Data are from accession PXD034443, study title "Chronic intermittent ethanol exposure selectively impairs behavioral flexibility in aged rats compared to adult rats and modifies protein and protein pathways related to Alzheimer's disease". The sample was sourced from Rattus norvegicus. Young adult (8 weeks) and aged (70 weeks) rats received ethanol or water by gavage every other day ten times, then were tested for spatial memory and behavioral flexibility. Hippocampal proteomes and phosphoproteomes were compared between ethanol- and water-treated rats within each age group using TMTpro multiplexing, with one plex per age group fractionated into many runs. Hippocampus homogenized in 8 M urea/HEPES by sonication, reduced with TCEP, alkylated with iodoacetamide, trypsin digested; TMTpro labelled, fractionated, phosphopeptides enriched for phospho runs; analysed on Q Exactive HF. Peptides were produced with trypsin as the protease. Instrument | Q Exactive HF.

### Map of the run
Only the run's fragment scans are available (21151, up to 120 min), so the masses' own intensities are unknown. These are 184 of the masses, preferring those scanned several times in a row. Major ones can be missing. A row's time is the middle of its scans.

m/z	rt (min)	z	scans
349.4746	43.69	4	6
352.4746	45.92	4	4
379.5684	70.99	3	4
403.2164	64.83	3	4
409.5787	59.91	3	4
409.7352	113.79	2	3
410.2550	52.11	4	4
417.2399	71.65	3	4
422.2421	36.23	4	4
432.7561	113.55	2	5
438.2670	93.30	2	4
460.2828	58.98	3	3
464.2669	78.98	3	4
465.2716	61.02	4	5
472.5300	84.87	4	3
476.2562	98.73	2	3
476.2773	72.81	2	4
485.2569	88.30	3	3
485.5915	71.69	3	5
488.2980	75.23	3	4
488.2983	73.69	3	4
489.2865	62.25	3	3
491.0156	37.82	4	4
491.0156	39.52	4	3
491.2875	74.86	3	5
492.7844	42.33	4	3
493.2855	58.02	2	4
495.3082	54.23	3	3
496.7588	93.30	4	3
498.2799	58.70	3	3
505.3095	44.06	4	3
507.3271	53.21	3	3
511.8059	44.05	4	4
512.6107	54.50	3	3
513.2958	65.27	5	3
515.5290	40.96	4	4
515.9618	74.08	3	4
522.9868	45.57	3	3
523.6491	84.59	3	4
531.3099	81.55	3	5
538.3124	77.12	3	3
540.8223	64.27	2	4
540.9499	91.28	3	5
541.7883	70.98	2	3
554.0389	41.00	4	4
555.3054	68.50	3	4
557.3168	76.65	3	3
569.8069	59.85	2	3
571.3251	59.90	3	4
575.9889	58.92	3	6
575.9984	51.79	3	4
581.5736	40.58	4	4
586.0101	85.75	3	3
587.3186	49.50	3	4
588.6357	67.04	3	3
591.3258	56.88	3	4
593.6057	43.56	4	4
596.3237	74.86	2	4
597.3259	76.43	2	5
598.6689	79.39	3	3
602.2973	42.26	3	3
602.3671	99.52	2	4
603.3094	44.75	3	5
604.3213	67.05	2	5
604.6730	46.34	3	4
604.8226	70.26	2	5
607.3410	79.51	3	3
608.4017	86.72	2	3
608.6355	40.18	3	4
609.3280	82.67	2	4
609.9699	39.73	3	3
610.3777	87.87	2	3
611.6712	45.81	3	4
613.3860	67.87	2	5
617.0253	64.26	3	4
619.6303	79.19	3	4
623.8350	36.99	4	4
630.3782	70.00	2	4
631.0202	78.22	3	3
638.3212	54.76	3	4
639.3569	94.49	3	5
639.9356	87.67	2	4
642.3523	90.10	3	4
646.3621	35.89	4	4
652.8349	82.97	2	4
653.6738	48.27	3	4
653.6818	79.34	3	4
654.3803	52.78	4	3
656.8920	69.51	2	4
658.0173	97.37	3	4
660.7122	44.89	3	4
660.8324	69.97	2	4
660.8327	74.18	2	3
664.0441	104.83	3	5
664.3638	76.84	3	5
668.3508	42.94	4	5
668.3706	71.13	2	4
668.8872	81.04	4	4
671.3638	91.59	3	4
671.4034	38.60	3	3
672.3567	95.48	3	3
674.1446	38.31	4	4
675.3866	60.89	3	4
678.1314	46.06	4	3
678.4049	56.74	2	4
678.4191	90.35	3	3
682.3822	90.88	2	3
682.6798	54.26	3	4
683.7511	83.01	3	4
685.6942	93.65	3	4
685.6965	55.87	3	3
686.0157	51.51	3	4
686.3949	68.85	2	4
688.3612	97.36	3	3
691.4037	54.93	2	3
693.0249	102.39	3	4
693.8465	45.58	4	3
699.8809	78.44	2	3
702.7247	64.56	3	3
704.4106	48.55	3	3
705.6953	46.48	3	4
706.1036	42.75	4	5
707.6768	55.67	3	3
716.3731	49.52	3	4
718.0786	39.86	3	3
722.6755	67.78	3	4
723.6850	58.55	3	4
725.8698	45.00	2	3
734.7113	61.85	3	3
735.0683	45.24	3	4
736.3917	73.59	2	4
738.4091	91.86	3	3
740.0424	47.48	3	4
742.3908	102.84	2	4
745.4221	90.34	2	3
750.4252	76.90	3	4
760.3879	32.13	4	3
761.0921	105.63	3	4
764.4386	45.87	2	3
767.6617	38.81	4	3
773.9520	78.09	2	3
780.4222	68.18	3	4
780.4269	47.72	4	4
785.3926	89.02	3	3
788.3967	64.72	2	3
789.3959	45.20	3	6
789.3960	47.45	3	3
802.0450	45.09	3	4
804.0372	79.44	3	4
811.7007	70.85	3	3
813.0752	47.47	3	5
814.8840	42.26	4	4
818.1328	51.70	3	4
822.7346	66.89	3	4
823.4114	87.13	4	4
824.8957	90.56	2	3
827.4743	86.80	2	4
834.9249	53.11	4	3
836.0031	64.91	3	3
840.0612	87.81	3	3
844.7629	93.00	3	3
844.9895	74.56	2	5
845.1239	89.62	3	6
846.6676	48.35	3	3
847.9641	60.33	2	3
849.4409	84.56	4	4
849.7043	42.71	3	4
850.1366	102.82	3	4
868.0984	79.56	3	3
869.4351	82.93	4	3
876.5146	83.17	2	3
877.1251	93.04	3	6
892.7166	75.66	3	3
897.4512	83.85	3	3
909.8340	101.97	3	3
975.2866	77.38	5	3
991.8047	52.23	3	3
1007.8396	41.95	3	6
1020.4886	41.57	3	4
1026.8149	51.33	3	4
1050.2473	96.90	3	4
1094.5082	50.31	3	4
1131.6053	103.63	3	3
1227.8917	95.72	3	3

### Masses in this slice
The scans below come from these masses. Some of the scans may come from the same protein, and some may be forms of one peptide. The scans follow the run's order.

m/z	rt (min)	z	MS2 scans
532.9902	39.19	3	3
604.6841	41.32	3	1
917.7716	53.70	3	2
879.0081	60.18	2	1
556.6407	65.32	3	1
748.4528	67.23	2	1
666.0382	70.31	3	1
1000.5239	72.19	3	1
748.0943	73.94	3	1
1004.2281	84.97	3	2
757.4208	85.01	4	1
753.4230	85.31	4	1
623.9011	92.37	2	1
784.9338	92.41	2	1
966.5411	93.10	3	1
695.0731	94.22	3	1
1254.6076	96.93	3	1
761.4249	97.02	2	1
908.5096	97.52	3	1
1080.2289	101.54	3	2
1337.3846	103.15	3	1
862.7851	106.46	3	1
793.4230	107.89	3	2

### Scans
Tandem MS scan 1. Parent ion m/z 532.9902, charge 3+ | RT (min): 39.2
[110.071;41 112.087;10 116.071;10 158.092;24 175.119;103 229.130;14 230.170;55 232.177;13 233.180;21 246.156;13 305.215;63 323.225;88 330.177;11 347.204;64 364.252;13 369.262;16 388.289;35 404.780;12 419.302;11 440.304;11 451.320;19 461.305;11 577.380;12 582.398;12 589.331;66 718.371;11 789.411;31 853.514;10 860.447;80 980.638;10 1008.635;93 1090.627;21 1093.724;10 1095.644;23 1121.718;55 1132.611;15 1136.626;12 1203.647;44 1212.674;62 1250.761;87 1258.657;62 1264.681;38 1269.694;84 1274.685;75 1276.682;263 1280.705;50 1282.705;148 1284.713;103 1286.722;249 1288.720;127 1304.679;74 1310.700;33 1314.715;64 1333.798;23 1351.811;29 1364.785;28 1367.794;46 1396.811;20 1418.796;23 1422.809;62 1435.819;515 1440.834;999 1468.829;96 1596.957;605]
Peptide call: [TMTpro]-K[TMTpro]AAELETAR - 0.90
From: F-box protein 41 (Fbxo41, A0A0G2K9A9)
Peak labels:
* 1596.957 = precursor
* 175.119 = y1
* 1008.635 = b4
* 1250.761 = b6
* 860.447 = y8
* 589.331 = y5
* 347.204 = y3
* 305.215 = whole tag
* 1121.718 = b5
* 789.411 = y7
* 1351.811 = b7
* 158.092 = y1-NH3
* 1333.798 = b7-H2O
* 369.262 = b1²⁺
* 229.130 = y2-NH3
* 246.156 = y2
* 404.780 = b2²⁺
* 718.371 = y6
* 440.304 = b3²⁺
* 330.177 = y3-NH3
* 112.087 = immonium R-NH3
* 1093.724 = a5
* 980.638 = a4

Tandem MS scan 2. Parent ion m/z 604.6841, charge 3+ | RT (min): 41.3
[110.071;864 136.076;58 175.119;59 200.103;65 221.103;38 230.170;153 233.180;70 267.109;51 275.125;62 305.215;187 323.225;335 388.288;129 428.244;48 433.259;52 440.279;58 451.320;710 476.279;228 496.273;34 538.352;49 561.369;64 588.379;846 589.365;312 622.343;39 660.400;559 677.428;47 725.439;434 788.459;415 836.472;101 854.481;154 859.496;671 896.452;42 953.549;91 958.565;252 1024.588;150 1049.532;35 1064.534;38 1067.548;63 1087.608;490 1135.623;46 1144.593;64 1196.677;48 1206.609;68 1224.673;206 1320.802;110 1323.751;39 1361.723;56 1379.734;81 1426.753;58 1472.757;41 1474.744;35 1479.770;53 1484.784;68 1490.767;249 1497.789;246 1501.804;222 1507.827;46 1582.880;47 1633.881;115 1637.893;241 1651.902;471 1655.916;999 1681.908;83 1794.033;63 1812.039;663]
Peptide call: [TMTpro]-GNLAQAVEHHK[TMTpro] - 0.99
From: Golgin B1 (Golgb1, G3V6A8)
Peak labels:
* 110.071 = immonium H
* 588.379 = y2
* 451.320 = y1
* 859.496 = b6
* 1812.039 = precursor
* 660.400 = b4
* 1087.608 = b8
* 725.439 = y3
* 788.459 = b5
* 589.365 = b3
* 958.565 = b7
* 476.279 = b2
* 1224.673 = b9
* 305.215 = whole tag
* 854.481 = y4
* 1024.588 = y6
* 836.472 = y4-H2O
* 953.549 = y5
* 200.103 = int(AQ)
* 561.369 = a3
* 275.125 = int(HH)
* 1361.723 = b10
* 267.109 = int(EH)
* 1196.677 = a9
* 1135.623 = y7-NH3

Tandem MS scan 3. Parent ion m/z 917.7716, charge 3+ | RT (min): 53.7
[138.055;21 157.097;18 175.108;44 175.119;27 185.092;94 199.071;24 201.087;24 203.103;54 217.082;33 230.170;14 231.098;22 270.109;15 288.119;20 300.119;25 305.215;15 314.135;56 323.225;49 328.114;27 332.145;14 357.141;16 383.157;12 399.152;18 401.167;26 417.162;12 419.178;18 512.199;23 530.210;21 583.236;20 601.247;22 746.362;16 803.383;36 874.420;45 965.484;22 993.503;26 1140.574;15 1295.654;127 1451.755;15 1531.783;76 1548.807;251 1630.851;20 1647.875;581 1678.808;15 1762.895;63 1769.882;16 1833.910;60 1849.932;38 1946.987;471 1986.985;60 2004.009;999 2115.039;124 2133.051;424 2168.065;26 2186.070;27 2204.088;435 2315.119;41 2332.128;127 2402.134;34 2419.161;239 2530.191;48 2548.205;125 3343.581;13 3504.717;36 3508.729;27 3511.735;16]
Peptide call: TTESEAEGPSDVPRPGPAVAGPLNSC[Carbamidomethyl]R - 0.99
From: F-box protein 41 (Fbxo41, A0A0G2K9A9)
Peak labels:
* 2004.009 = y20
* 1647.875 = y16
* 1946.987 = y19
* 2204.088 = y22
* 2133.051 = y21
* 1548.807 = y15
* 1295.654 = y13
* 2115.039 = y21-H2O
* 185.092 = b2-H2O
* 1531.783 = y15-NH3
* 1762.895 = y17
* 1986.985 = y20-NH3
* 314.135 = b3-H2O
* 203.103 = b2
* 874.420 = y8
* 175.108 = a2
* 2315.119 = y23-H2O
* 1849.932 = y18
* 803.383 = y7
* 2402.134 = y24-H2O
* 217.082 = int(ES)
* 175.119 = y1
* 2186.070 = y22-H2O
* 993.503 = y20-H2O²⁺
* 401.167 = b4-H2O
* 300.119 = int(PSD)
* 201.087 = int(EA)
* 199.071 = int(ES-H2O)
* 601.247 = b6-H2O
* 231.098 = int(TE)
* 965.484 = y19-NH3²⁺
* 530.210 = b5-H2O
* 1630.851 = y16-NH3
* 288.119 = int(SEA)
* 419.178 = b4
* 746.362 = y6
* 357.141 = int(GPSD)
* 1451.755 = y14
* 270.109 = int(SEA-H2O)
* 332.145 = b3
* 417.162 = int(ESEA)

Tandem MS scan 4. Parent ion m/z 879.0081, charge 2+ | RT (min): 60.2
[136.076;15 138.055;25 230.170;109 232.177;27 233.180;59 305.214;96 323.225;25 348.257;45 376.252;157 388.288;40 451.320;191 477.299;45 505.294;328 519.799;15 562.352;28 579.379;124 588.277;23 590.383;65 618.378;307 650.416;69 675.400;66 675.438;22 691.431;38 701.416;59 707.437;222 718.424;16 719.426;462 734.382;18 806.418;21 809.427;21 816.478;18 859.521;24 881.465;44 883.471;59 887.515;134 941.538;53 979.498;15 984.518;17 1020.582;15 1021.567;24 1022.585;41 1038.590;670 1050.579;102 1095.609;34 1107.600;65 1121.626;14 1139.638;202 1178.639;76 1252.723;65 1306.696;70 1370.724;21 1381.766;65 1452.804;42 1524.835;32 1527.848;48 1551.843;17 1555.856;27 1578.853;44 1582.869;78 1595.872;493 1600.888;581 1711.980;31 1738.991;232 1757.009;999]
Peptide call: [TMTpro]-AEITPAYGAQK[TMTpro] - 0.99
From: Growth hormone-inducible transmembrane protein (Ghitm, Q5XIA8)
Peak labels:
* 1757.009 = precursor
* 1038.590 = y7
* 719.426 = b4
* 505.294 = b2
* 618.378 = b3
* 707.437 = y4
* 1139.638 = y8
* 451.320 = y1
* 376.252 = b1
* 887.515 = b6
* 579.379 = y2
* 1050.579 = b7
* 305.214 = whole tag
* 1178.639 = b9
* 1306.696 = b10
* 650.416 = y3
* 590.383 = a3
* 1107.600 = b8
* 1381.766 = y10
* 1252.723 = y9
* 701.416 = b4-H2O
* 941.538 = y6
* 477.299 = a2
* 348.257 = a1
* 1022.585 = a7
* 691.431 = a4
* 562.352 = y2-NH3
* 859.521 = a6
* 1021.567 = y7-NH3
* 588.277 = int(PAYGAQ)
* 816.478 = b5
* 136.076 = immonium Y
* 519.799 = y7²⁺
* 1121.626 = y8-H2O

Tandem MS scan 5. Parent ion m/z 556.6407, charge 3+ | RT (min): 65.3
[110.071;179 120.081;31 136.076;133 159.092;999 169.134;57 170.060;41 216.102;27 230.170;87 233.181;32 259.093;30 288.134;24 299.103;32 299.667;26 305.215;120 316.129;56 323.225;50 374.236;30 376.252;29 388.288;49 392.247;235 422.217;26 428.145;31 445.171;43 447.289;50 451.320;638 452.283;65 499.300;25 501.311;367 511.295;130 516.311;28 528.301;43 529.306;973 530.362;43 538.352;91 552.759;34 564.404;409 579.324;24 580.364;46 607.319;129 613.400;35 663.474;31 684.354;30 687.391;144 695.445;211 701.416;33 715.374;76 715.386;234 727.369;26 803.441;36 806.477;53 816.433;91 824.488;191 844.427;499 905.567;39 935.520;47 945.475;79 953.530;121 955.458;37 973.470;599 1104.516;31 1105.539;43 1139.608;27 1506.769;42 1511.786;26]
Peptide call: [TMTpro]-SHWEEMLK[TMTpro] - 0.99
From: Synaptotagmin-13 (Syt13, Q925B5)
Peak labels:
* 159.092 = immonium W
* 529.306 = b2
* 451.320 = y1
* 973.470 = b5
* 844.427 = b4
* 564.404 = y2
* 501.311 = a2
* 392.247 = b1
* 715.386 = b3
* 695.445 = y3
* 824.488 = y4
* 110.071 = immonium H
* 687.391 = a3
* 511.295 = b2-H2O
* 953.530 = y5
* 305.215 = whole tag
* 816.433 = a4
* 945.475 = a5
* 316.129 = int(WE)
* 806.477 = y4-H2O
* 935.520 = y5-H2O
* 445.171 = int(WEE)
* 955.458 = b5-H2O
* 552.759 = b6²⁺
* 1104.516 = b6
* 259.093 = int(EE)
* 1139.608 = y6
* 288.134 = int(WE-CO)

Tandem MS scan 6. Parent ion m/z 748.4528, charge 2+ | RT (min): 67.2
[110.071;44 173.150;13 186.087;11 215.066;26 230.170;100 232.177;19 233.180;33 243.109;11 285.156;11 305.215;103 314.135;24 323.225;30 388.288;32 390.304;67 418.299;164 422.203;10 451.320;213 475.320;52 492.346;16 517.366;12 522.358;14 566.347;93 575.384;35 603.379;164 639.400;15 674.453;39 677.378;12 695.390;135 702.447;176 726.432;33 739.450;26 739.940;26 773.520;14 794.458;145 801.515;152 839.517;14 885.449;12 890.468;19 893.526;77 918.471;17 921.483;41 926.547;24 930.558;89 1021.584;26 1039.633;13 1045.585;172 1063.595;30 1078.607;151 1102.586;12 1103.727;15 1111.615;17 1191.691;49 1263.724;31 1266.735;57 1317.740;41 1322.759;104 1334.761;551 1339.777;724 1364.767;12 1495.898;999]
Peptide call: [TMTpro]-LGQVVEDK[TMTpro] - 0.99
From: cGMP-dependent 3',5'-cyclic phosphodiesterase (Pde2a, Q01062)
Peak labels:
* 1495.898 = precursor
* 451.320 = y1
* 702.447 = b4
* 1045.585 = b7
* 603.379 = b3
* 418.299 = b1
* 801.515 = b5
* 1078.607 = y7
* 794.458 = y4
* 695.390 = y3
* 305.215 = whole tag
* 566.347 = y2
* 930.558 = b6
* 893.526 = y5
* 390.304 = a1
* 475.320 = b2
* 674.453 = a4
* 575.384 = a3
* 1021.584 = y6
* 739.450 = precursor-H2O²⁺
* 739.940 = precursor-NH3²⁺
* 773.520 = a5
* 677.378 = y3-H2O
* 285.156 = int(GQV)

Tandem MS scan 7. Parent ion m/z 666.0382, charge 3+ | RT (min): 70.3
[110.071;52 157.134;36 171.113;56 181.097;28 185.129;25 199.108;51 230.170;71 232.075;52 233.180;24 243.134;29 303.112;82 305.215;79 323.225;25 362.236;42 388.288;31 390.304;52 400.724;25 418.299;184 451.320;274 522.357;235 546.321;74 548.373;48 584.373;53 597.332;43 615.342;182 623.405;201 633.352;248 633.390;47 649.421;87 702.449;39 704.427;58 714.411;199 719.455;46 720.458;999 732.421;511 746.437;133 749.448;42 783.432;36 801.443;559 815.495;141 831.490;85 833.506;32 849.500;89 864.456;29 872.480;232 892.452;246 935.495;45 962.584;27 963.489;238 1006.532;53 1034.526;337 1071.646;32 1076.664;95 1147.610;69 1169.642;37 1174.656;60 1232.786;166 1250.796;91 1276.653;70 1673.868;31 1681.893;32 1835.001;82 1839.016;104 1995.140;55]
Peptide call: [TMTpro]-GPSSVC[Carbamidomethyl]AALEPTAK[TMTpro] - 0.99
From: Similar to nuclear receptor coactivator 7 (Predicted), isoform CRA_b (RGD1566426_predicted, A6JUS2)
Peak labels:
* 720.458 = y4
* 732.421 = b5
* 1034.526 = b8
* 451.320 = y1
* 633.352 = b4
* 892.452 = b6
* 963.489 = b7
* 522.357 = y2
* 623.405 = y3
* 714.411 = b5-H2O
* 615.342 = b4-H2O
* 849.500 = y5
* 831.490 = y5-H2O
* 303.112 = int(C[Carbamidomethyl]AA)
* 305.215 = whole tag
* 546.321 = b3
* 1276.653 = b10
* 1147.610 = b9
* 704.427 = a5
* 171.113 = int(PT-CO)
* 1006.532 = a8
* 232.075 = int(C[Carbamidomethyl]A)
* 199.108 = int(PT)
* 935.495 = a7
* 362.236 = b1
* 702.449 = y4-H2O
* 157.134 = int(AL-CO)
* 864.456 = a6
* 243.134 = int(LE)
* 181.097 = int(PT-H2O)
* 962.584 = y6
* 185.129 = int(AL)

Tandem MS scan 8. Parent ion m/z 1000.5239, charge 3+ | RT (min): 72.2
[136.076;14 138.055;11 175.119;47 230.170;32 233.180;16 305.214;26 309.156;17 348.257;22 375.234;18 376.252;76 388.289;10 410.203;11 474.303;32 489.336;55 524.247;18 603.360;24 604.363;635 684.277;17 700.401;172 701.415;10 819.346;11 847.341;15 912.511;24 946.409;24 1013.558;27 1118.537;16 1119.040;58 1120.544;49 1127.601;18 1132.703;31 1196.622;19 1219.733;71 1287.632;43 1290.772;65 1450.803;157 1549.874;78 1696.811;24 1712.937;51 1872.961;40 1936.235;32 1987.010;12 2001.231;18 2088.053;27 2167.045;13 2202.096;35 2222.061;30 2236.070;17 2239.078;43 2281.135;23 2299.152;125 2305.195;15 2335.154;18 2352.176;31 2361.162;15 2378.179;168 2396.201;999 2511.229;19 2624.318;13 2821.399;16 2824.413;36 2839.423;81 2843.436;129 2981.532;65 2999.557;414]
Peptide call: [TMTpro]-ALDPPNTNC[Carbamidomethyl]YVC[Carbamidomethyl]ASK[TMTpro]PEVTVR - 0.99
From: SUMO-activating enzyme subunit 2 (Uba2, B1WC32)
Peak labels:
* 2396.201 = y18
* 604.363 = b3
* 2999.557 = precursor
* 700.401 = y6
* 2378.179 = y18-H2O
* 1450.803 = y10
* 2299.152 = y17
* 1549.874 = y11
* 376.252 = b1
* 1219.733 = y8
* 1290.772 = y9
* 489.336 = b2
* 1712.937 = y12
* 175.119 = y1
* 1287.632 = b9
* 1872.961 = y13
* 2202.096 = y16
* 474.303 = y4
* 1132.703 = y7
* 1013.558 = b7
* 2088.053 = y15
* 305.214 = whole tag
* 912.511 = b6
* 2281.135 = y17-H2O
* 348.257 = a1
* 2511.229 = y19
* 524.247 = int(PPNTN)
* 1127.601 = b8
* 375.234 = y3
* 684.277 = int(PPNTNC[Carbamidomethyl])
* 309.156 = int(PPN)
* 136.076 = immonium Y
* 2624.318 = y20
* 1987.010 = y14
* 410.203 = int(PPNT)
* 701.415 = b4

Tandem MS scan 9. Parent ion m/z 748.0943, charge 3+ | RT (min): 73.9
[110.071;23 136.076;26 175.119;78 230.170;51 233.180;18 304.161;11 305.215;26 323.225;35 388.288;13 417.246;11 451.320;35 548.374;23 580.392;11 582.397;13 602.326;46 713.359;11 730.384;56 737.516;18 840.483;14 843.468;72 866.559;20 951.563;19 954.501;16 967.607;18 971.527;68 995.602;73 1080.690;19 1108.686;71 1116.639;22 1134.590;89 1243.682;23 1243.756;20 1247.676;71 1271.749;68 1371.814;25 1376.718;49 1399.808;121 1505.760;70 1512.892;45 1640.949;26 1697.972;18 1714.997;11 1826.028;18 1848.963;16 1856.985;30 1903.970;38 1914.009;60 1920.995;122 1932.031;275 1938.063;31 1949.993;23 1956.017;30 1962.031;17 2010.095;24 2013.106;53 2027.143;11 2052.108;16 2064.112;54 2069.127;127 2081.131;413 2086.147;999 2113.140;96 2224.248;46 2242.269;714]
Peptide call: [TMTpro]-K[TMTpro]EELYQLQGQLER - 0.99
From: Golgin B1 (Golgb1, G3V6A8)
Peak labels:
* 2242.269 = precursor
* 1399.808 = b6
* 1134.590 = y9
* 175.119 = y1
* 995.602 = b3
* 843.468 = y7
* 1108.686 = b4
* 1247.676 = y10
* 1505.760 = y12
* 1271.749 = b5
* 971.527 = y8
* 730.384 = y6
* 1376.718 = y11
* 602.326 = y5
* 1512.892 = b7
* 305.215 = whole tag
* 1640.949 = b8
* 136.076 = immonium Y
* 1371.814 = a6
* 866.559 = b2
* 1243.756 = a5
* 1080.690 = a4
* 737.516 = b1
* 1826.028 = b10
* 1697.972 = b9
* 967.607 = a3
* 954.501 = y8-NH3
* 840.483 = b9-H2O²⁺
* 304.161 = y2
* 713.359 = y6-NH3
* 417.246 = y3

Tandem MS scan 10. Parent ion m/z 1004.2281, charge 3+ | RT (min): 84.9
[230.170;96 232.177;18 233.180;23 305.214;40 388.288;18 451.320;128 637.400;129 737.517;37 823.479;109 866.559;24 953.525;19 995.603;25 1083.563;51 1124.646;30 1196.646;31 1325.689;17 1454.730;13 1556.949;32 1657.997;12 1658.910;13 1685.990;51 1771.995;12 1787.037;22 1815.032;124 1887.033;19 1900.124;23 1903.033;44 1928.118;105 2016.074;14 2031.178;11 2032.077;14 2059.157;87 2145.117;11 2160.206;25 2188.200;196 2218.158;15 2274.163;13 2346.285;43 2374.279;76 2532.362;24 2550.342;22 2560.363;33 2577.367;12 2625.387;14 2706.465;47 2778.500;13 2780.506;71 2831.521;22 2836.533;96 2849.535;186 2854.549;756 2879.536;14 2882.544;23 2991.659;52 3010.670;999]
Peptide call: [TMTpro]-K[TMTpro]EEEK[TMTpro]EELMEWWK[TMTpro] - 0.99
From: Carboxypeptidase E (Cpe, P15087)
Peak labels:
* 3010.670 = precursor
* 2188.200 = b10
* 637.400 = y2
* 451.320 = y1
* 1815.032 = b7
* 823.479 = y3
* 1928.118 = b8
* 2059.157 = b9
* 2374.279 = b11
* 1083.563 = y5
* 1685.990 = b6
* 2346.285 = a11
* 305.214 = whole tag
* 737.517 = b1
* 2560.363 = b12
* 1556.949 = b5
* 1196.646 = y6
* 1124.646 = b4
* 2160.206 = a10
* 995.603 = b3
* 2532.362 = a12
* 866.559 = b2
* 1900.124 = a8
* 1787.037 = a7
* 1887.033 = y9
* 1325.689 = y7
* 2016.074 = y10
* 2274.163 = y12
* 1454.730 = y8
* 1657.997 = a6
* 2145.117 = y11

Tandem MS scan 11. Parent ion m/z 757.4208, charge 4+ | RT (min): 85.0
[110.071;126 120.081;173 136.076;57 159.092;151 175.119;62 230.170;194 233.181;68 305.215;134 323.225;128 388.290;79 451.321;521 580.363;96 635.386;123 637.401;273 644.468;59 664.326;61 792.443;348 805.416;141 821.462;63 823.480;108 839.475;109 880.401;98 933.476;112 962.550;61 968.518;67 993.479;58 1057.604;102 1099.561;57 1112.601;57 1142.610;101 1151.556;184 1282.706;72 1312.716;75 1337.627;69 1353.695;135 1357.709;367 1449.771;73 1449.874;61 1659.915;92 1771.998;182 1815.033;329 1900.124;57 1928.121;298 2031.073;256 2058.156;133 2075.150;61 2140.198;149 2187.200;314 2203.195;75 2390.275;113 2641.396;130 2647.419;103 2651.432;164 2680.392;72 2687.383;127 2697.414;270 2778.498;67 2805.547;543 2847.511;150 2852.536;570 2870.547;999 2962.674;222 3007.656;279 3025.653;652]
Against scan 10, this peptide measures about 15.99 Da heavier. The peaks in common include that scan's b7, b8, y1, y2 and y3. Moved by the same mass: scan 10's b9 to 2075.150, b11 to 2390.275, y5 to 1099.561.
Peptide call: [TMTpro]-K[TMTpro]EEEK[TMTpro]EELM[Oxidation]EWWK[TMTpro] - 0.80; or [TMTpro]-K[TMTpro]EEEK[TMTpro]EELMEW[Oxidation]WK[TMTpro] - 0.15
From: Carboxypeptidase E (Cpe, P15087)
Peak labels under the best match:
* 451.321 = y1
* 1815.033 = b7
* 1928.121 = b8
* 637.401 = y2
* 159.092 = immonium W
* 2140.198 = b10-CH4SO
* 305.215 = whole tag
* 2390.275 = b11
* 823.480 = y3
* 2075.150 = b9
* 1900.124 = a8
* 1099.561 = y5

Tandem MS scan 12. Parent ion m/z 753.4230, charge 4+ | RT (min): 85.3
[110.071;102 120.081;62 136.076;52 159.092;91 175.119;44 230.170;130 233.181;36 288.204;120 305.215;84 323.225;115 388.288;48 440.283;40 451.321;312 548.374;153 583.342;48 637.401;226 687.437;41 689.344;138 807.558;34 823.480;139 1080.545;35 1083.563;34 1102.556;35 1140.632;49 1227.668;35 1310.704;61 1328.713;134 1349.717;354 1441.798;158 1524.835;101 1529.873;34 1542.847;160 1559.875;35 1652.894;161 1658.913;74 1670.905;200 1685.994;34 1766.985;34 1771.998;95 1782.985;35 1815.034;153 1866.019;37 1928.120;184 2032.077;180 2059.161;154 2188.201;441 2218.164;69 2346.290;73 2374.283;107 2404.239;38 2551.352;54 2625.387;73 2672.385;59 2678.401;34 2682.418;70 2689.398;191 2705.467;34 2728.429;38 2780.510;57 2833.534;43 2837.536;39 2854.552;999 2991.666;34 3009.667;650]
Same neutral mass as scan 10, in a different charge state and at about the same time. Recurring here: that scan's b8, b9, b10, b11, y1, y2, y3 and y5.
Peptide call: [TMTpro]-K[TMTpro]EEEK[TMTpro]EELMEWWK[TMTpro] - 0.99
From: Carboxypeptidase E (Cpe, P15087)
Peak labels:
* 2188.201 = b10
* 451.321 = y1
* 637.401 = y2
* 1928.120 = b8
* 2059.161 = b9
* 1815.034 = b7
* 823.480 = y3
* 2374.283 = b11
* 159.092 = immonium W
* 305.215 = whole tag
* 2346.290 = a11
* 1083.563 = y5
* 1685.994 = b6

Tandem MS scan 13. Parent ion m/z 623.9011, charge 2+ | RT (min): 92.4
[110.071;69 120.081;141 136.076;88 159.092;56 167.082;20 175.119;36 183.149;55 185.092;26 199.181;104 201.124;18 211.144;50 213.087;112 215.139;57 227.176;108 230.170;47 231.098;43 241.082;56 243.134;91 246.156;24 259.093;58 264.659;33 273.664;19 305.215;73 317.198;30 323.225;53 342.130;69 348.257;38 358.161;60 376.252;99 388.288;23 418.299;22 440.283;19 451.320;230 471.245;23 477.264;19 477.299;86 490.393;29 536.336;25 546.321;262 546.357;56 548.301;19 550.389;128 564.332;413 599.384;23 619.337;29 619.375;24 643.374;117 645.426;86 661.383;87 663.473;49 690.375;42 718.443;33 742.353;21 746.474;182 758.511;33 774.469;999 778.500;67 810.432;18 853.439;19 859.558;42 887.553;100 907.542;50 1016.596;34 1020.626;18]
Peptide call: no peptide assigned

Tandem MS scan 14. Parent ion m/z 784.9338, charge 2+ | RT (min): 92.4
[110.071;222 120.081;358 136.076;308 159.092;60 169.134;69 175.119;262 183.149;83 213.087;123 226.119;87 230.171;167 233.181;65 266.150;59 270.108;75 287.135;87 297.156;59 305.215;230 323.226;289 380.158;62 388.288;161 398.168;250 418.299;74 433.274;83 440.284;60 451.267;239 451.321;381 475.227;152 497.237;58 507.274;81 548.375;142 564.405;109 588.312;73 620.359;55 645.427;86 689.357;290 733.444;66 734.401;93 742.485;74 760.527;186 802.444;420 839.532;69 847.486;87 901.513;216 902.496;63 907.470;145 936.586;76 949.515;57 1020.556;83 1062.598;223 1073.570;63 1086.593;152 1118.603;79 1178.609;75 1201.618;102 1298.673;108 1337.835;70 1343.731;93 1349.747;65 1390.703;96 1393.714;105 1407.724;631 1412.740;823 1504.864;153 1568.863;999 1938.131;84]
Peptide call: [TMTpro]-SDLLNVGDYIR - 0.90
From: Glutamate receptor-interacting protein 2 (Grip2, Q9WTW1)
Peak labels:
* 1568.863 = precursor
* 136.076 = immonium Y
* 175.119 = y1
* 451.267 = y3
* 305.215 = whole tag
* 1062.598 = y9
* 847.486 = b5
* 507.274 = b2
* 1118.603 = b8
* 733.444 = b4
* 949.515 = y8
* 620.359 = b3

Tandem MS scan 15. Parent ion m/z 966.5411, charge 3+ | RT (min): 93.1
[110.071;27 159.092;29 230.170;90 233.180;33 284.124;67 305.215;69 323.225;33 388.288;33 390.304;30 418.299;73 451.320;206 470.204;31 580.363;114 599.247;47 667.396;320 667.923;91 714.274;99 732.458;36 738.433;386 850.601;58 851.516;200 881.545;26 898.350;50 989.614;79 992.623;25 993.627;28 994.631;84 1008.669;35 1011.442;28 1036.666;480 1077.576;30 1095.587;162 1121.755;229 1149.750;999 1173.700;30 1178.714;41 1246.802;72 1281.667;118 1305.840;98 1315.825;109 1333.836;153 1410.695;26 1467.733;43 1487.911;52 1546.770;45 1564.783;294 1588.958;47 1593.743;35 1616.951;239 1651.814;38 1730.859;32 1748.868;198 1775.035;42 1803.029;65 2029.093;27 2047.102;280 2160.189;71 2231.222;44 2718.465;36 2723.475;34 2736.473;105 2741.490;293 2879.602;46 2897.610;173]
Peptide call: [TMTpro]-IK[TMTpro]DALPSPGEWEDLASEK[TMTpro] - 0.99
From: Similar to nuclear receptor coactivator 7 (Predicted), isoform CRA_b (RGD1566426_predicted, A6JUS2)
Peak labels:
* 1149.750 = b5
* 1036.666 = b4
* 738.433 = y4
* 667.396 = y3
* 1564.783 = y11
* 2047.102 = b13
* 1616.951 = b10
* 1121.755 = a5
* 451.320 = y1
* 851.516 = y5
* 1748.868 = y13
* 2897.610 = precursor
* 1095.587 = y7
* 1333.836 = b7
* 1281.667 = y8
* 580.363 = y2
* 1315.825 = b7-H2O
* 714.274 = int(PGEWED)
* 1305.840 = a7
* 418.299 = b1
* 1246.802 = b6
* 2160.189 = b14
* 305.215 = whole tag
* 284.124 = int(PGE)
* 1803.029 = b11
* 850.601 = b2
* 1487.911 = b9
* 1588.958 = a10
* 599.247 = int(PGEWE)
* 1546.770 = y11-H2O
* 2231.222 = b15
* 1467.733 = y10
* 1775.035 = a11
* 1651.814 = y12
* 732.458 = int(K[TMTpro]DAL)
* 1008.669 = a4
* 1730.859 = y13-H2O
* 470.204 = int(PGEW)
* 390.304 = a1
* 1077.576 = y7-H2O
* 159.092 = immonium W
* 2029.093 = b13-H2O

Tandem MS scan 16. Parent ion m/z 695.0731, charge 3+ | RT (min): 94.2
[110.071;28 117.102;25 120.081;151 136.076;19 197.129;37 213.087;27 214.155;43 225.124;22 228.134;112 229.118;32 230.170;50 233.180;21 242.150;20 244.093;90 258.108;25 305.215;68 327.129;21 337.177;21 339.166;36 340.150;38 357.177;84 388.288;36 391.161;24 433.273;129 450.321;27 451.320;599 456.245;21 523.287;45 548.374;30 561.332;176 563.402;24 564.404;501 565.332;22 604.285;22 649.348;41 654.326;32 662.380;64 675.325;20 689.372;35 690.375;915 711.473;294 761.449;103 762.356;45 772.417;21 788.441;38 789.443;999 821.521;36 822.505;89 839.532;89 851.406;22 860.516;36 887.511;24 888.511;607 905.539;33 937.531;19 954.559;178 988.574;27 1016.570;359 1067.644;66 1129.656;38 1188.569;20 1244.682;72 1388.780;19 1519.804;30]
Peptide call: [TMTpro]-QQEVVQIDQFLK[TMTpro] - 0.99
From: F-box protein 41 (Fbxo41, A0A0G2K9A9)
Peak labels:
* 789.443 = b4
* 690.375 = b3
* 888.511 = b5
* 451.320 = y1
* 564.404 = y2
* 1016.570 = b6
* 711.473 = y3
* 954.559 = y5
* 561.332 = b2
* 120.081 = immonium F
* 433.273 = b1
* 228.134 = int(VQ)
* 761.449 = a4
* 244.093 = int(DQ)
* 822.505 = y4-NH3
* 839.532 = y4
* 357.177 = int(QEV)
* 1244.682 = b8
* 305.215 = whole tag
* 1067.644 = y6
* 662.380 = a3
* 214.155 = int(QI-CO)
* 1129.656 = b7
* 339.166 = int(QEV-H2O)
* 821.521 = y4-H2O
* 860.516 = a5
* 229.118 = int(EV)
* 1519.804 = b10
* 988.574 = a6
* 258.108 = int(QE)
* 391.161 = int(DQF)
* 772.417 = b4-NH3
* 456.245 = int(QEVV)
* 242.150 = int(QI)
* 937.531 = y5-NH3

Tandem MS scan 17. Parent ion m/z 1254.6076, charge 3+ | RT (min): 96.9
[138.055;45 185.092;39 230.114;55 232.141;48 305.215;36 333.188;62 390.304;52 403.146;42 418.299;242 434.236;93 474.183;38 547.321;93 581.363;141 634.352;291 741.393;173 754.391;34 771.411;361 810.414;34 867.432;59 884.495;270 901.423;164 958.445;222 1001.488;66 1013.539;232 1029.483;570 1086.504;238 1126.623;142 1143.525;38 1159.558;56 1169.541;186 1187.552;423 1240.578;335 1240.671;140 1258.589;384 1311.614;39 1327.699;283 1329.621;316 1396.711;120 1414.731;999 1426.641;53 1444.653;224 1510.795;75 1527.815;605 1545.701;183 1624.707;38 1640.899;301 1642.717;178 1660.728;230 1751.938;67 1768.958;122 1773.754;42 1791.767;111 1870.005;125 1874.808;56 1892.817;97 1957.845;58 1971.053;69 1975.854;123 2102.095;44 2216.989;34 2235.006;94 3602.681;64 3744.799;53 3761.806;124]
Peptide call: [TMTpro]-IYC[Carbamidomethyl]C[Carbamidomethyl]GAGTAADTDMTTQLISSNLELHSLTTGR - 0.99
From: Proteasome subunit beta type-7 (Psmb7, Q9JHW0)
Peak labels:
* 1414.731 = y13
* 1527.815 = y14
* 1029.483 = b6
* 1187.552 = b8
* 1258.589 = b9
* 771.411 = y7
* 1240.578 = b9-H2O
* 1329.621 = b10
* 1640.899 = y15
* 634.352 = y6
* 1327.699 = y12
* 884.495 = y8
* 418.299 = b1
* 1086.504 = b7
* 1013.539 = y9
* 1660.728 = b13
* 1444.653 = b11
* 958.445 = b5
* 1169.541 = b8-H2O
* 1545.701 = b12
* 1642.717 = b13-H2O
* 741.393 = b3
* 901.423 = b4
* 1126.623 = y10
* 581.363 = b2
* 1240.671 = y11
* 1870.005 = y17
* 3761.806 = precursor
* 1975.854 = b16-H2O
* 1768.958 = y16
* 1396.711 = y13-H2O
* 1791.767 = b14
* 1892.817 = b15
* 2235.006 = b18
* 547.321 = y5
* 434.236 = y4
* 1510.795 = y14-NH3
* 1971.053 = y18
* 1751.938 = y16-NH3
* 1001.488 = a6
* 333.188 = y3
* 1874.808 = b15-H2O
* 1159.558 = a8
* 230.114 = int(TQ)
* 1426.641 = b11-H2O
* 390.304 = a1
* 232.141 = y2
* 2102.095 = y19
* 1773.754 = b14-H2O
* 403.146 = int(ADTD)
* 1311.614 = b10-H2O
* 305.215 = whole tag
* 2216.989 = b18-H2O
* 754.391 = y7-NH3

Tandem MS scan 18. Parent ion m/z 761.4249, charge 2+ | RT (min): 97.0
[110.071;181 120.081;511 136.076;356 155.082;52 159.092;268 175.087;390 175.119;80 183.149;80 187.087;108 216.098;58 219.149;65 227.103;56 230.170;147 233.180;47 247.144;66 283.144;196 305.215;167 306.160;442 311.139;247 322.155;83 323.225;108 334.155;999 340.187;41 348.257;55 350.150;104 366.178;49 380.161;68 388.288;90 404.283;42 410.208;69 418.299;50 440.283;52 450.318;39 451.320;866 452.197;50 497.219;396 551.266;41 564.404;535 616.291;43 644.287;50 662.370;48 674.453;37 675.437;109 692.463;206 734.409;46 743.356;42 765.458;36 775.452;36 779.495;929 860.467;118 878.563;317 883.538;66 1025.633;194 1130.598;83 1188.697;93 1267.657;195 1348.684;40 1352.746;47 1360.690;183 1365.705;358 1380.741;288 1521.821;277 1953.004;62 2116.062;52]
Peptide call: FWYFVSQLK[TMTpro] - 0.99
From: Large ribosomal subunit protein eL20 (Rpl18a, P62718)
Peak labels:
* 334.155 = b2
* 779.495 = y4
* 451.320 = y1
* 564.404 = y2
* 120.081 = immonium F
* 306.160 = a2
* 497.219 = b3
* 136.076 = immonium Y
* 878.563 = y5
* 159.092 = immonium W
* 311.139 = int(YF)
* 692.463 = y3
* 283.144 = int(YF-CO)
* 1025.633 = y6
* 305.215 = whole tag
* 675.437 = y3-NH3
* 350.150 = int(WY)
* 1188.697 = y7
* 322.155 = int(WY-CO)
* 410.208 = int(YFV)
* 247.144 = int(FV)
* 219.149 = int(FV-CO)
* 216.098 = int(SQ)
* 644.287 = b4
* 616.291 = a4
* 743.356 = b5
* 674.453 = y3-H2O

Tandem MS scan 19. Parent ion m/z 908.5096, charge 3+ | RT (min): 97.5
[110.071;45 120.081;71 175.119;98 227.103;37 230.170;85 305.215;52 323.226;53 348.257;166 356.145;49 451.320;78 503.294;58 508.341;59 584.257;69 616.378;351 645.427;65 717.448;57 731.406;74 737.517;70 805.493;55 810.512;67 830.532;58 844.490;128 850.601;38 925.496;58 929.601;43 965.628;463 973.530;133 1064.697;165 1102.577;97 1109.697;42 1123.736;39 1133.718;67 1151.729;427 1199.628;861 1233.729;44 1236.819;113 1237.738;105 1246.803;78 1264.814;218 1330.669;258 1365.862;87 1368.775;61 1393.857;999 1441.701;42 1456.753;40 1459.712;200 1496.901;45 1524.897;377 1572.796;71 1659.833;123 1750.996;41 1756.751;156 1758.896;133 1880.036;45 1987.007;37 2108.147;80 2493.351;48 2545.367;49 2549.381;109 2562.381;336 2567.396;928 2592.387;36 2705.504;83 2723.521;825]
Peptide call: [TMTpro]-K[TMTpro]LDVSIEMPEELDISQLR - 0.99
From: Ubiquitin carboxyl-terminal hydrolase (Usp5, A6ILL7)
Peak labels:
* 1393.857 = b7
* 1199.628 = y10
* 2723.521 = precursor
* 965.628 = b3
* 1151.729 = b5
* 1524.897 = b8
* 616.378 = y5
* 1330.669 = y11
* 1264.814 = b6
* 1459.712 = y12
* 1064.697 = b4
* 1758.896 = y15
* 973.530 = y8
* 844.490 = y7
* 1659.833 = y14
* 1236.819 = a6
* 175.119 = y1
* 1102.577 = y9
* 1365.862 = a7
* 2108.147 = b13
* 1246.803 = b6-H2O
* 731.406 = y6
* 1572.796 = y13
* 737.517 = b1
* 584.257 = int(PEELD)
* 1133.718 = b5-H2O
* 503.294 = y4
* 305.215 = whole tag
* 356.145 = int(PEE)
* 1496.901 = a8
* 1880.036 = b11
* 1441.701 = y12-H2O
* 1750.996 = b10
* 1123.736 = a5
* 850.601 = b2
* 227.103 = int(PE)
* 1987.007 = y17

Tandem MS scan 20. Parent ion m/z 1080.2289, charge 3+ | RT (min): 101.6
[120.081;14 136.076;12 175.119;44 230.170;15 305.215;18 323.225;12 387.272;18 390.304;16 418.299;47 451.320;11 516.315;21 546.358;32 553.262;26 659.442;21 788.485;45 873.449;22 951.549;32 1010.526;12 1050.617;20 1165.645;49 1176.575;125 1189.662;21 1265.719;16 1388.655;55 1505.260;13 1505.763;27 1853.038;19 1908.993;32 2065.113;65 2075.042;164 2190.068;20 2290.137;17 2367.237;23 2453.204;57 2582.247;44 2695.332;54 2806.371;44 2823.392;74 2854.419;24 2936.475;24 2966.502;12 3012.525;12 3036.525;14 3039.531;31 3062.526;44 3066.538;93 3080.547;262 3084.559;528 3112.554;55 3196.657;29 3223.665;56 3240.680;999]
Peptide call: [TMTpro]-LQLEYVDVVFANRPDSNTPMEEIVR - 0.90
From: Voltage-gated potassium channel subunit beta-1 (Kcnab1, P63144)
Peak labels:
* 1165.645 = b7
* 418.299 = b1
* 788.485 = b4
* 175.119 = y1
* 951.549 = b5
* 546.358 = b2
* 873.449 = y7
* 516.315 = y4
* 659.442 = b3
* 1050.617 = b6
* 305.215 = whole tag
* 387.272 = y3
* 390.304 = a1
* 120.081 = immonium F
* 136.076 = immonium Y

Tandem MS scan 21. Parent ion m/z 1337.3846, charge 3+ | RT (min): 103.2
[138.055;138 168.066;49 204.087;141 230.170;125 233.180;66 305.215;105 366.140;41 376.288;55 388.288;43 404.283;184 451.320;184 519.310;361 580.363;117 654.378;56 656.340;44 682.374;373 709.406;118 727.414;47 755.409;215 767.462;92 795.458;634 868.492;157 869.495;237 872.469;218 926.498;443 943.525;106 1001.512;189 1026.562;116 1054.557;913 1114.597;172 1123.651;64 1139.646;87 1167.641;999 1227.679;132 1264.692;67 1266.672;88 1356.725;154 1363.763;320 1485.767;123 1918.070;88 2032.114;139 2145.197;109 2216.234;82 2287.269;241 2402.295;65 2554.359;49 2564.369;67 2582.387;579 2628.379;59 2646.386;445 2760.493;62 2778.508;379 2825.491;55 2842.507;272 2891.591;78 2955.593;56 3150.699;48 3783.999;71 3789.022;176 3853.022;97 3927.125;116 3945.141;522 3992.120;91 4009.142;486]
Peptide call: [TMTpro]-VDYIMQLPVPM[Oxidation]DAALNK[TMTpro]EELLEYEEK[TMTpro] as its M+1 isotope - 0.60; or [TMTpro]-VDYIMQLPVP[Oxidation]MDAALNK[TMTpro]EELLEYEEK[TMTpro] as its M+1 isotope - 0.40
From: Ubiquitin carboxyl-terminal hydrolase (Usp5, A6ILL7)
Peak labels under the best match:
* 1167.641 = b7
* 1054.557 = b6
* 795.458 = b4
* 2582.387 = y17-CH4SO
* 4009.142 = precursor
* 2646.386 = y17
* 926.498 = b5
* 2778.508 = y19-CH4SO
* 682.374 = b3
* 519.310 = b2
* 1363.763 = b9
* 2842.507 = y19
* 2287.269 = y14
* 872.469 = y4
* 1001.512 = y5
* 451.320 = y1
* 404.283 = b1
* 1114.597 = y6
* 1356.725 = y8
* 2032.114 = y11
* 1227.679 = y7
* 1485.767 = y9
* 709.406 = y3
* 580.363 = y2
* 1026.562 = a6
* 2145.197 = y12
* 305.215 = whole tag
* 767.462 = a4
* 1918.070 = y10
* 1139.646 = a7
* 2216.234 = y13
* 2891.591 = y20-CH4SO
* 1264.692 = b8
* 2402.295 = y15
* 2628.379 = y17-H2O
* 2955.593 = y20
* 654.378 = a3
* 376.288 = a1
* 2825.491 = y19-NH3
* 3150.699 = y22-CH4SO

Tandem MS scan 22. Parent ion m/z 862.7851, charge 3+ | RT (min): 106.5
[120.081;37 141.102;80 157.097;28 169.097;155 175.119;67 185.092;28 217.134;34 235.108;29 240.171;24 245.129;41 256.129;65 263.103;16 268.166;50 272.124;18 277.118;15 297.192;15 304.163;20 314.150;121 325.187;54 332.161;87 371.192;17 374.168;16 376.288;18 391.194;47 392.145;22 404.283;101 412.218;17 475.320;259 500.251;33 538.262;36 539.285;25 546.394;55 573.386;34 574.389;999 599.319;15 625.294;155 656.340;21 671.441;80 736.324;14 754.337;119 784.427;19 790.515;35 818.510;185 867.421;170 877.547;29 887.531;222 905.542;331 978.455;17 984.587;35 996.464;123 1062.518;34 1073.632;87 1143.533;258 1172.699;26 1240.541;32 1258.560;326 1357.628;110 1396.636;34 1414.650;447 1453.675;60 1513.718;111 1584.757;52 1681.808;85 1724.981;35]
Peptide call: [TMTpro]-VAVPFSPAVGVDFELESFSER - 0.99
From: Carboxypeptidase E (Cpe, P15087)
Peak labels:
* 574.389 = b3
* 1414.650 = y12
* 905.542 = b6
* 1258.560 = y10
* 475.320 = b2
* 1143.533 = y9
* 887.531 = b6-H2O
* 818.510 = b5
* 867.421 = y7
* 169.097 = int(PA)
* 625.294 = y5
* 996.464 = y8
* 314.150 = int(PFS-H2O)
* 754.337 = y6
* 1513.718 = y13
* 1357.628 = y11
* 404.283 = b1
* 332.161 = int(PFS)
* 1073.632 = b8
* 1681.808 = y15
* 671.441 = b4
* 141.102 = int(PA-CO)
* 175.119 = y1
* 256.129 = int(SPA)
* 546.394 = a3
* 325.187 = int(PAVG)
* 1584.757 = y14
* 268.166 = int(AVP)
* 391.194 = y3
* 245.129 = int(PF)
* 120.081 = immonium F
* 538.262 = y4
* 790.515 = a5
* 984.587 = b7-H2O
* 217.134 = int(PF-CO)
* 1396.636 = y12-H2O
* 500.251 = int(PFSPA)
* 1240.541 = y10-H2O
* 235.108 = int(FS)
* 877.547 = a6
* 185.092 = int(SP)
* 157.097 = int(VG)
* 1172.699 = b9
* 539.285 = int(PAVGVD)
* 392.145 = int(DFE)
* 304.163 = y2
* 272.124 = int(GVD)
* 376.288 = a1
* 978.455 = y8-H2O
* 371.192 = int(VGVD)
* 374.168 = y3-NH3
* 263.103 = int(DF)
* 599.319 = int(PFSPAV)
* 277.118 = int(FE)
* 736.324 = y6-H2O

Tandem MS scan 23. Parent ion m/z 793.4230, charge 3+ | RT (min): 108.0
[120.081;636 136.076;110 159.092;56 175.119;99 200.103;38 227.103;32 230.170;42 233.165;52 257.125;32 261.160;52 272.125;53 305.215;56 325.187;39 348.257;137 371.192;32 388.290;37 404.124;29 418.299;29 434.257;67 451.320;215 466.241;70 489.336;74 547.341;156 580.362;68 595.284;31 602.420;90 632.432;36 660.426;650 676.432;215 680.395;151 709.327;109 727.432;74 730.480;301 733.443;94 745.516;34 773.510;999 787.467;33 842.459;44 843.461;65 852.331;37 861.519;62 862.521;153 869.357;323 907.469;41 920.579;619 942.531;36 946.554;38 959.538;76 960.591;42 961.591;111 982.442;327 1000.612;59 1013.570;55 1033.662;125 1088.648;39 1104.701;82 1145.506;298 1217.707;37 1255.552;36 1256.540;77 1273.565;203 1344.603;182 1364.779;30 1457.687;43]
Peptide call: [TMTpro]-ELLIFLAQYLC[Carbamidomethyl]NEYQR as its M+1 isotope - 0.99
From: Carboxypeptidase E (Cpe, P15087)
Peak labels:
* 773.510 = b4
* 660.426 = b3
* 120.081 = immonium F
* 920.579 = b5
* 982.442 = y7
* 869.357 = y6
* 1145.506 = y8
* 1273.565 = y9
* 1344.603 = y10
* 547.341 = b2
* 1033.662 = b6
* 136.076 = immonium Y
* 709.327 = y5
* 175.119 = y1
* 1104.701 = b7
* 1256.540 = y9-NH3
* 466.241 = y3
* 434.257 = b1
* 305.215 = whole tag
* 233.165 = int(IF-CO)
* 261.160 = int(IF)
* 1457.687 = y11
* 200.103 = int(AQ)
* 852.331 = y6-NH3
* 632.432 = a3
* 1255.552 = y9-H2O
* 745.516 = a4
* 595.284 = y4
* 404.124 = int(C[Carbamidomethyl]NE)

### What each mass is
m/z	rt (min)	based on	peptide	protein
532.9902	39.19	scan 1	[TMTpro]-K[TMTpro]AAELETAR	Fbxo41
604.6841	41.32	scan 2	[TMTpro]-GNLAQAVEHHK[TMTpro]	Golgb1
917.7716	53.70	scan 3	TTESEAEGPSDVPRPGPAVAGPLNSC[Carbamidomethyl]R	Fbxo41
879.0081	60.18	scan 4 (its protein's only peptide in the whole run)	[TMTpro]-AEITPAYGAQK[TMTpro]	Ghitm (rests on one peptide)
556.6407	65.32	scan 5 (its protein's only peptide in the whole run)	[TMTpro]-SHWEEMLK[TMTpro]	Syt13 (rests on one peptide)
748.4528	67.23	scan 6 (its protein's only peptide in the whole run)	[TMTpro]-LGQVVEDK[TMTpro]	Pde2a (rests on one peptide)
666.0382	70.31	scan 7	[TMTpro]-GPSSVC[Carbamidomethyl]AALEPTAK[TMTpro]	Similar to nuclear receptor coactivator 7 (Predicted), isoform CRA_b (A6JUS2)
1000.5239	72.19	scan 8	[TMTpro]-ALDPPNTNC[Carbamidomethyl]YVC[Carbamidomethyl]ASK[TMTpro]PEVTVR	Uba2
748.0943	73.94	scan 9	[TMTpro]-K[TMTpro]EELYQLQGQLER	Golgb1
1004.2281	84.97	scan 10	[TMTpro]-K[TMTpro]EEEK[TMTpro]EELMEWWK[TMTpro]	Cpe
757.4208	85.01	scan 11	[TMTpro]-K[TMTpro]EEEK[TMTpro]EELM[Oxidation]EWWK[TMTpro] (site uncertain)	Cpe
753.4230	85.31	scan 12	[TMTpro]-K[TMTpro]EEEK[TMTpro]EELMEWWK[TMTpro]	Cpe
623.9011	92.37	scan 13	unknown	-
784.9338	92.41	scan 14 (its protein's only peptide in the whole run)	[TMTpro]-SDLLNVGDYIR	Grip2 (rests on one peptide)
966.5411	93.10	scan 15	[TMTpro]-IK[TMTpro]DALPSPGEWEDLASEK[TMTpro]	Similar to nuclear receptor coactivator 7 (Predicted), isoform CRA_b (A6JUS2)
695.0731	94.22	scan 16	[TMTpro]-QQEVVQIDQFLK[TMTpro]	Fbxo41
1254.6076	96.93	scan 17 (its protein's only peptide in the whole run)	[TMTpro]-IYC[Carbamidomethyl]C[Carbamidomethyl]GAGTAADTDMTTQLISSNLELHSLTTGR	Psmb7 (rests on one peptide)
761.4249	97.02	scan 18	FWYFVSQLK[TMTpro]	Rpl18a
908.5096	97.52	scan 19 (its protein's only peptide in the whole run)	[TMTpro]-K[TMTpro]LDVSIEMPEELDISQLR	Usp5 (rests on one peptide)
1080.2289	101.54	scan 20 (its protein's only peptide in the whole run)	[TMTpro]-LQLEYVDVVFANRPDSNTPMEEIVR	Kcnab1 (rests on one peptide)
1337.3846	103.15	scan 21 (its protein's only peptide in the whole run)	[TMTpro]-VDYIMQLPVPM[Oxidation]DAALNK[TMTpro]EELLEYEEK[TMTpro] as its M+1 isotope (site uncertain)	Usp5 (rests on one peptide)
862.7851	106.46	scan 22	[TMTpro]-VAVPFSPAVGVDFELESFSER	Cpe
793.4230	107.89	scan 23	[TMTpro]-ELLIFLAQYLC[Carbamidomethyl]NEYQR as its M+1 isotope	Cpe

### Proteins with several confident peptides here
- Scans 1, 3 and 16: 3 peptides of F-box protein 41 (Fbxo41, A0A0G2K9A9). These scans cover residues 242-250, 299-310 and 491-517 of its 952 residues.
- Scans 2 and 9: 2 peptides of Golgin B1 (Golgb1, G3V6A8). These scans cover residues 338-350 and 2038-2048 of its 3228 residues.
- Scans 7 and 15: 2 peptides of Similar to nuclear receptor coactivator 7 (Predicted), isoform CRA_b (RGD1566426_predicted, A6JUS2). These scans cover residues 185-202 and 280-293 of its 829 residues.
- Scans 10, 11, 12, 22 and 23: 3 peptides of Carboxypeptidase E (Cpe, P15087). These scans cover residues 122-137 and 435-468 of its 476 residues.
- Scans 19 and 21: 2 peptides of Ubiquitin carboxyl-terminal hydrolase (Usp5, A6ILL7). These scans cover residues 483-508 and 586-603 of its 858 residues.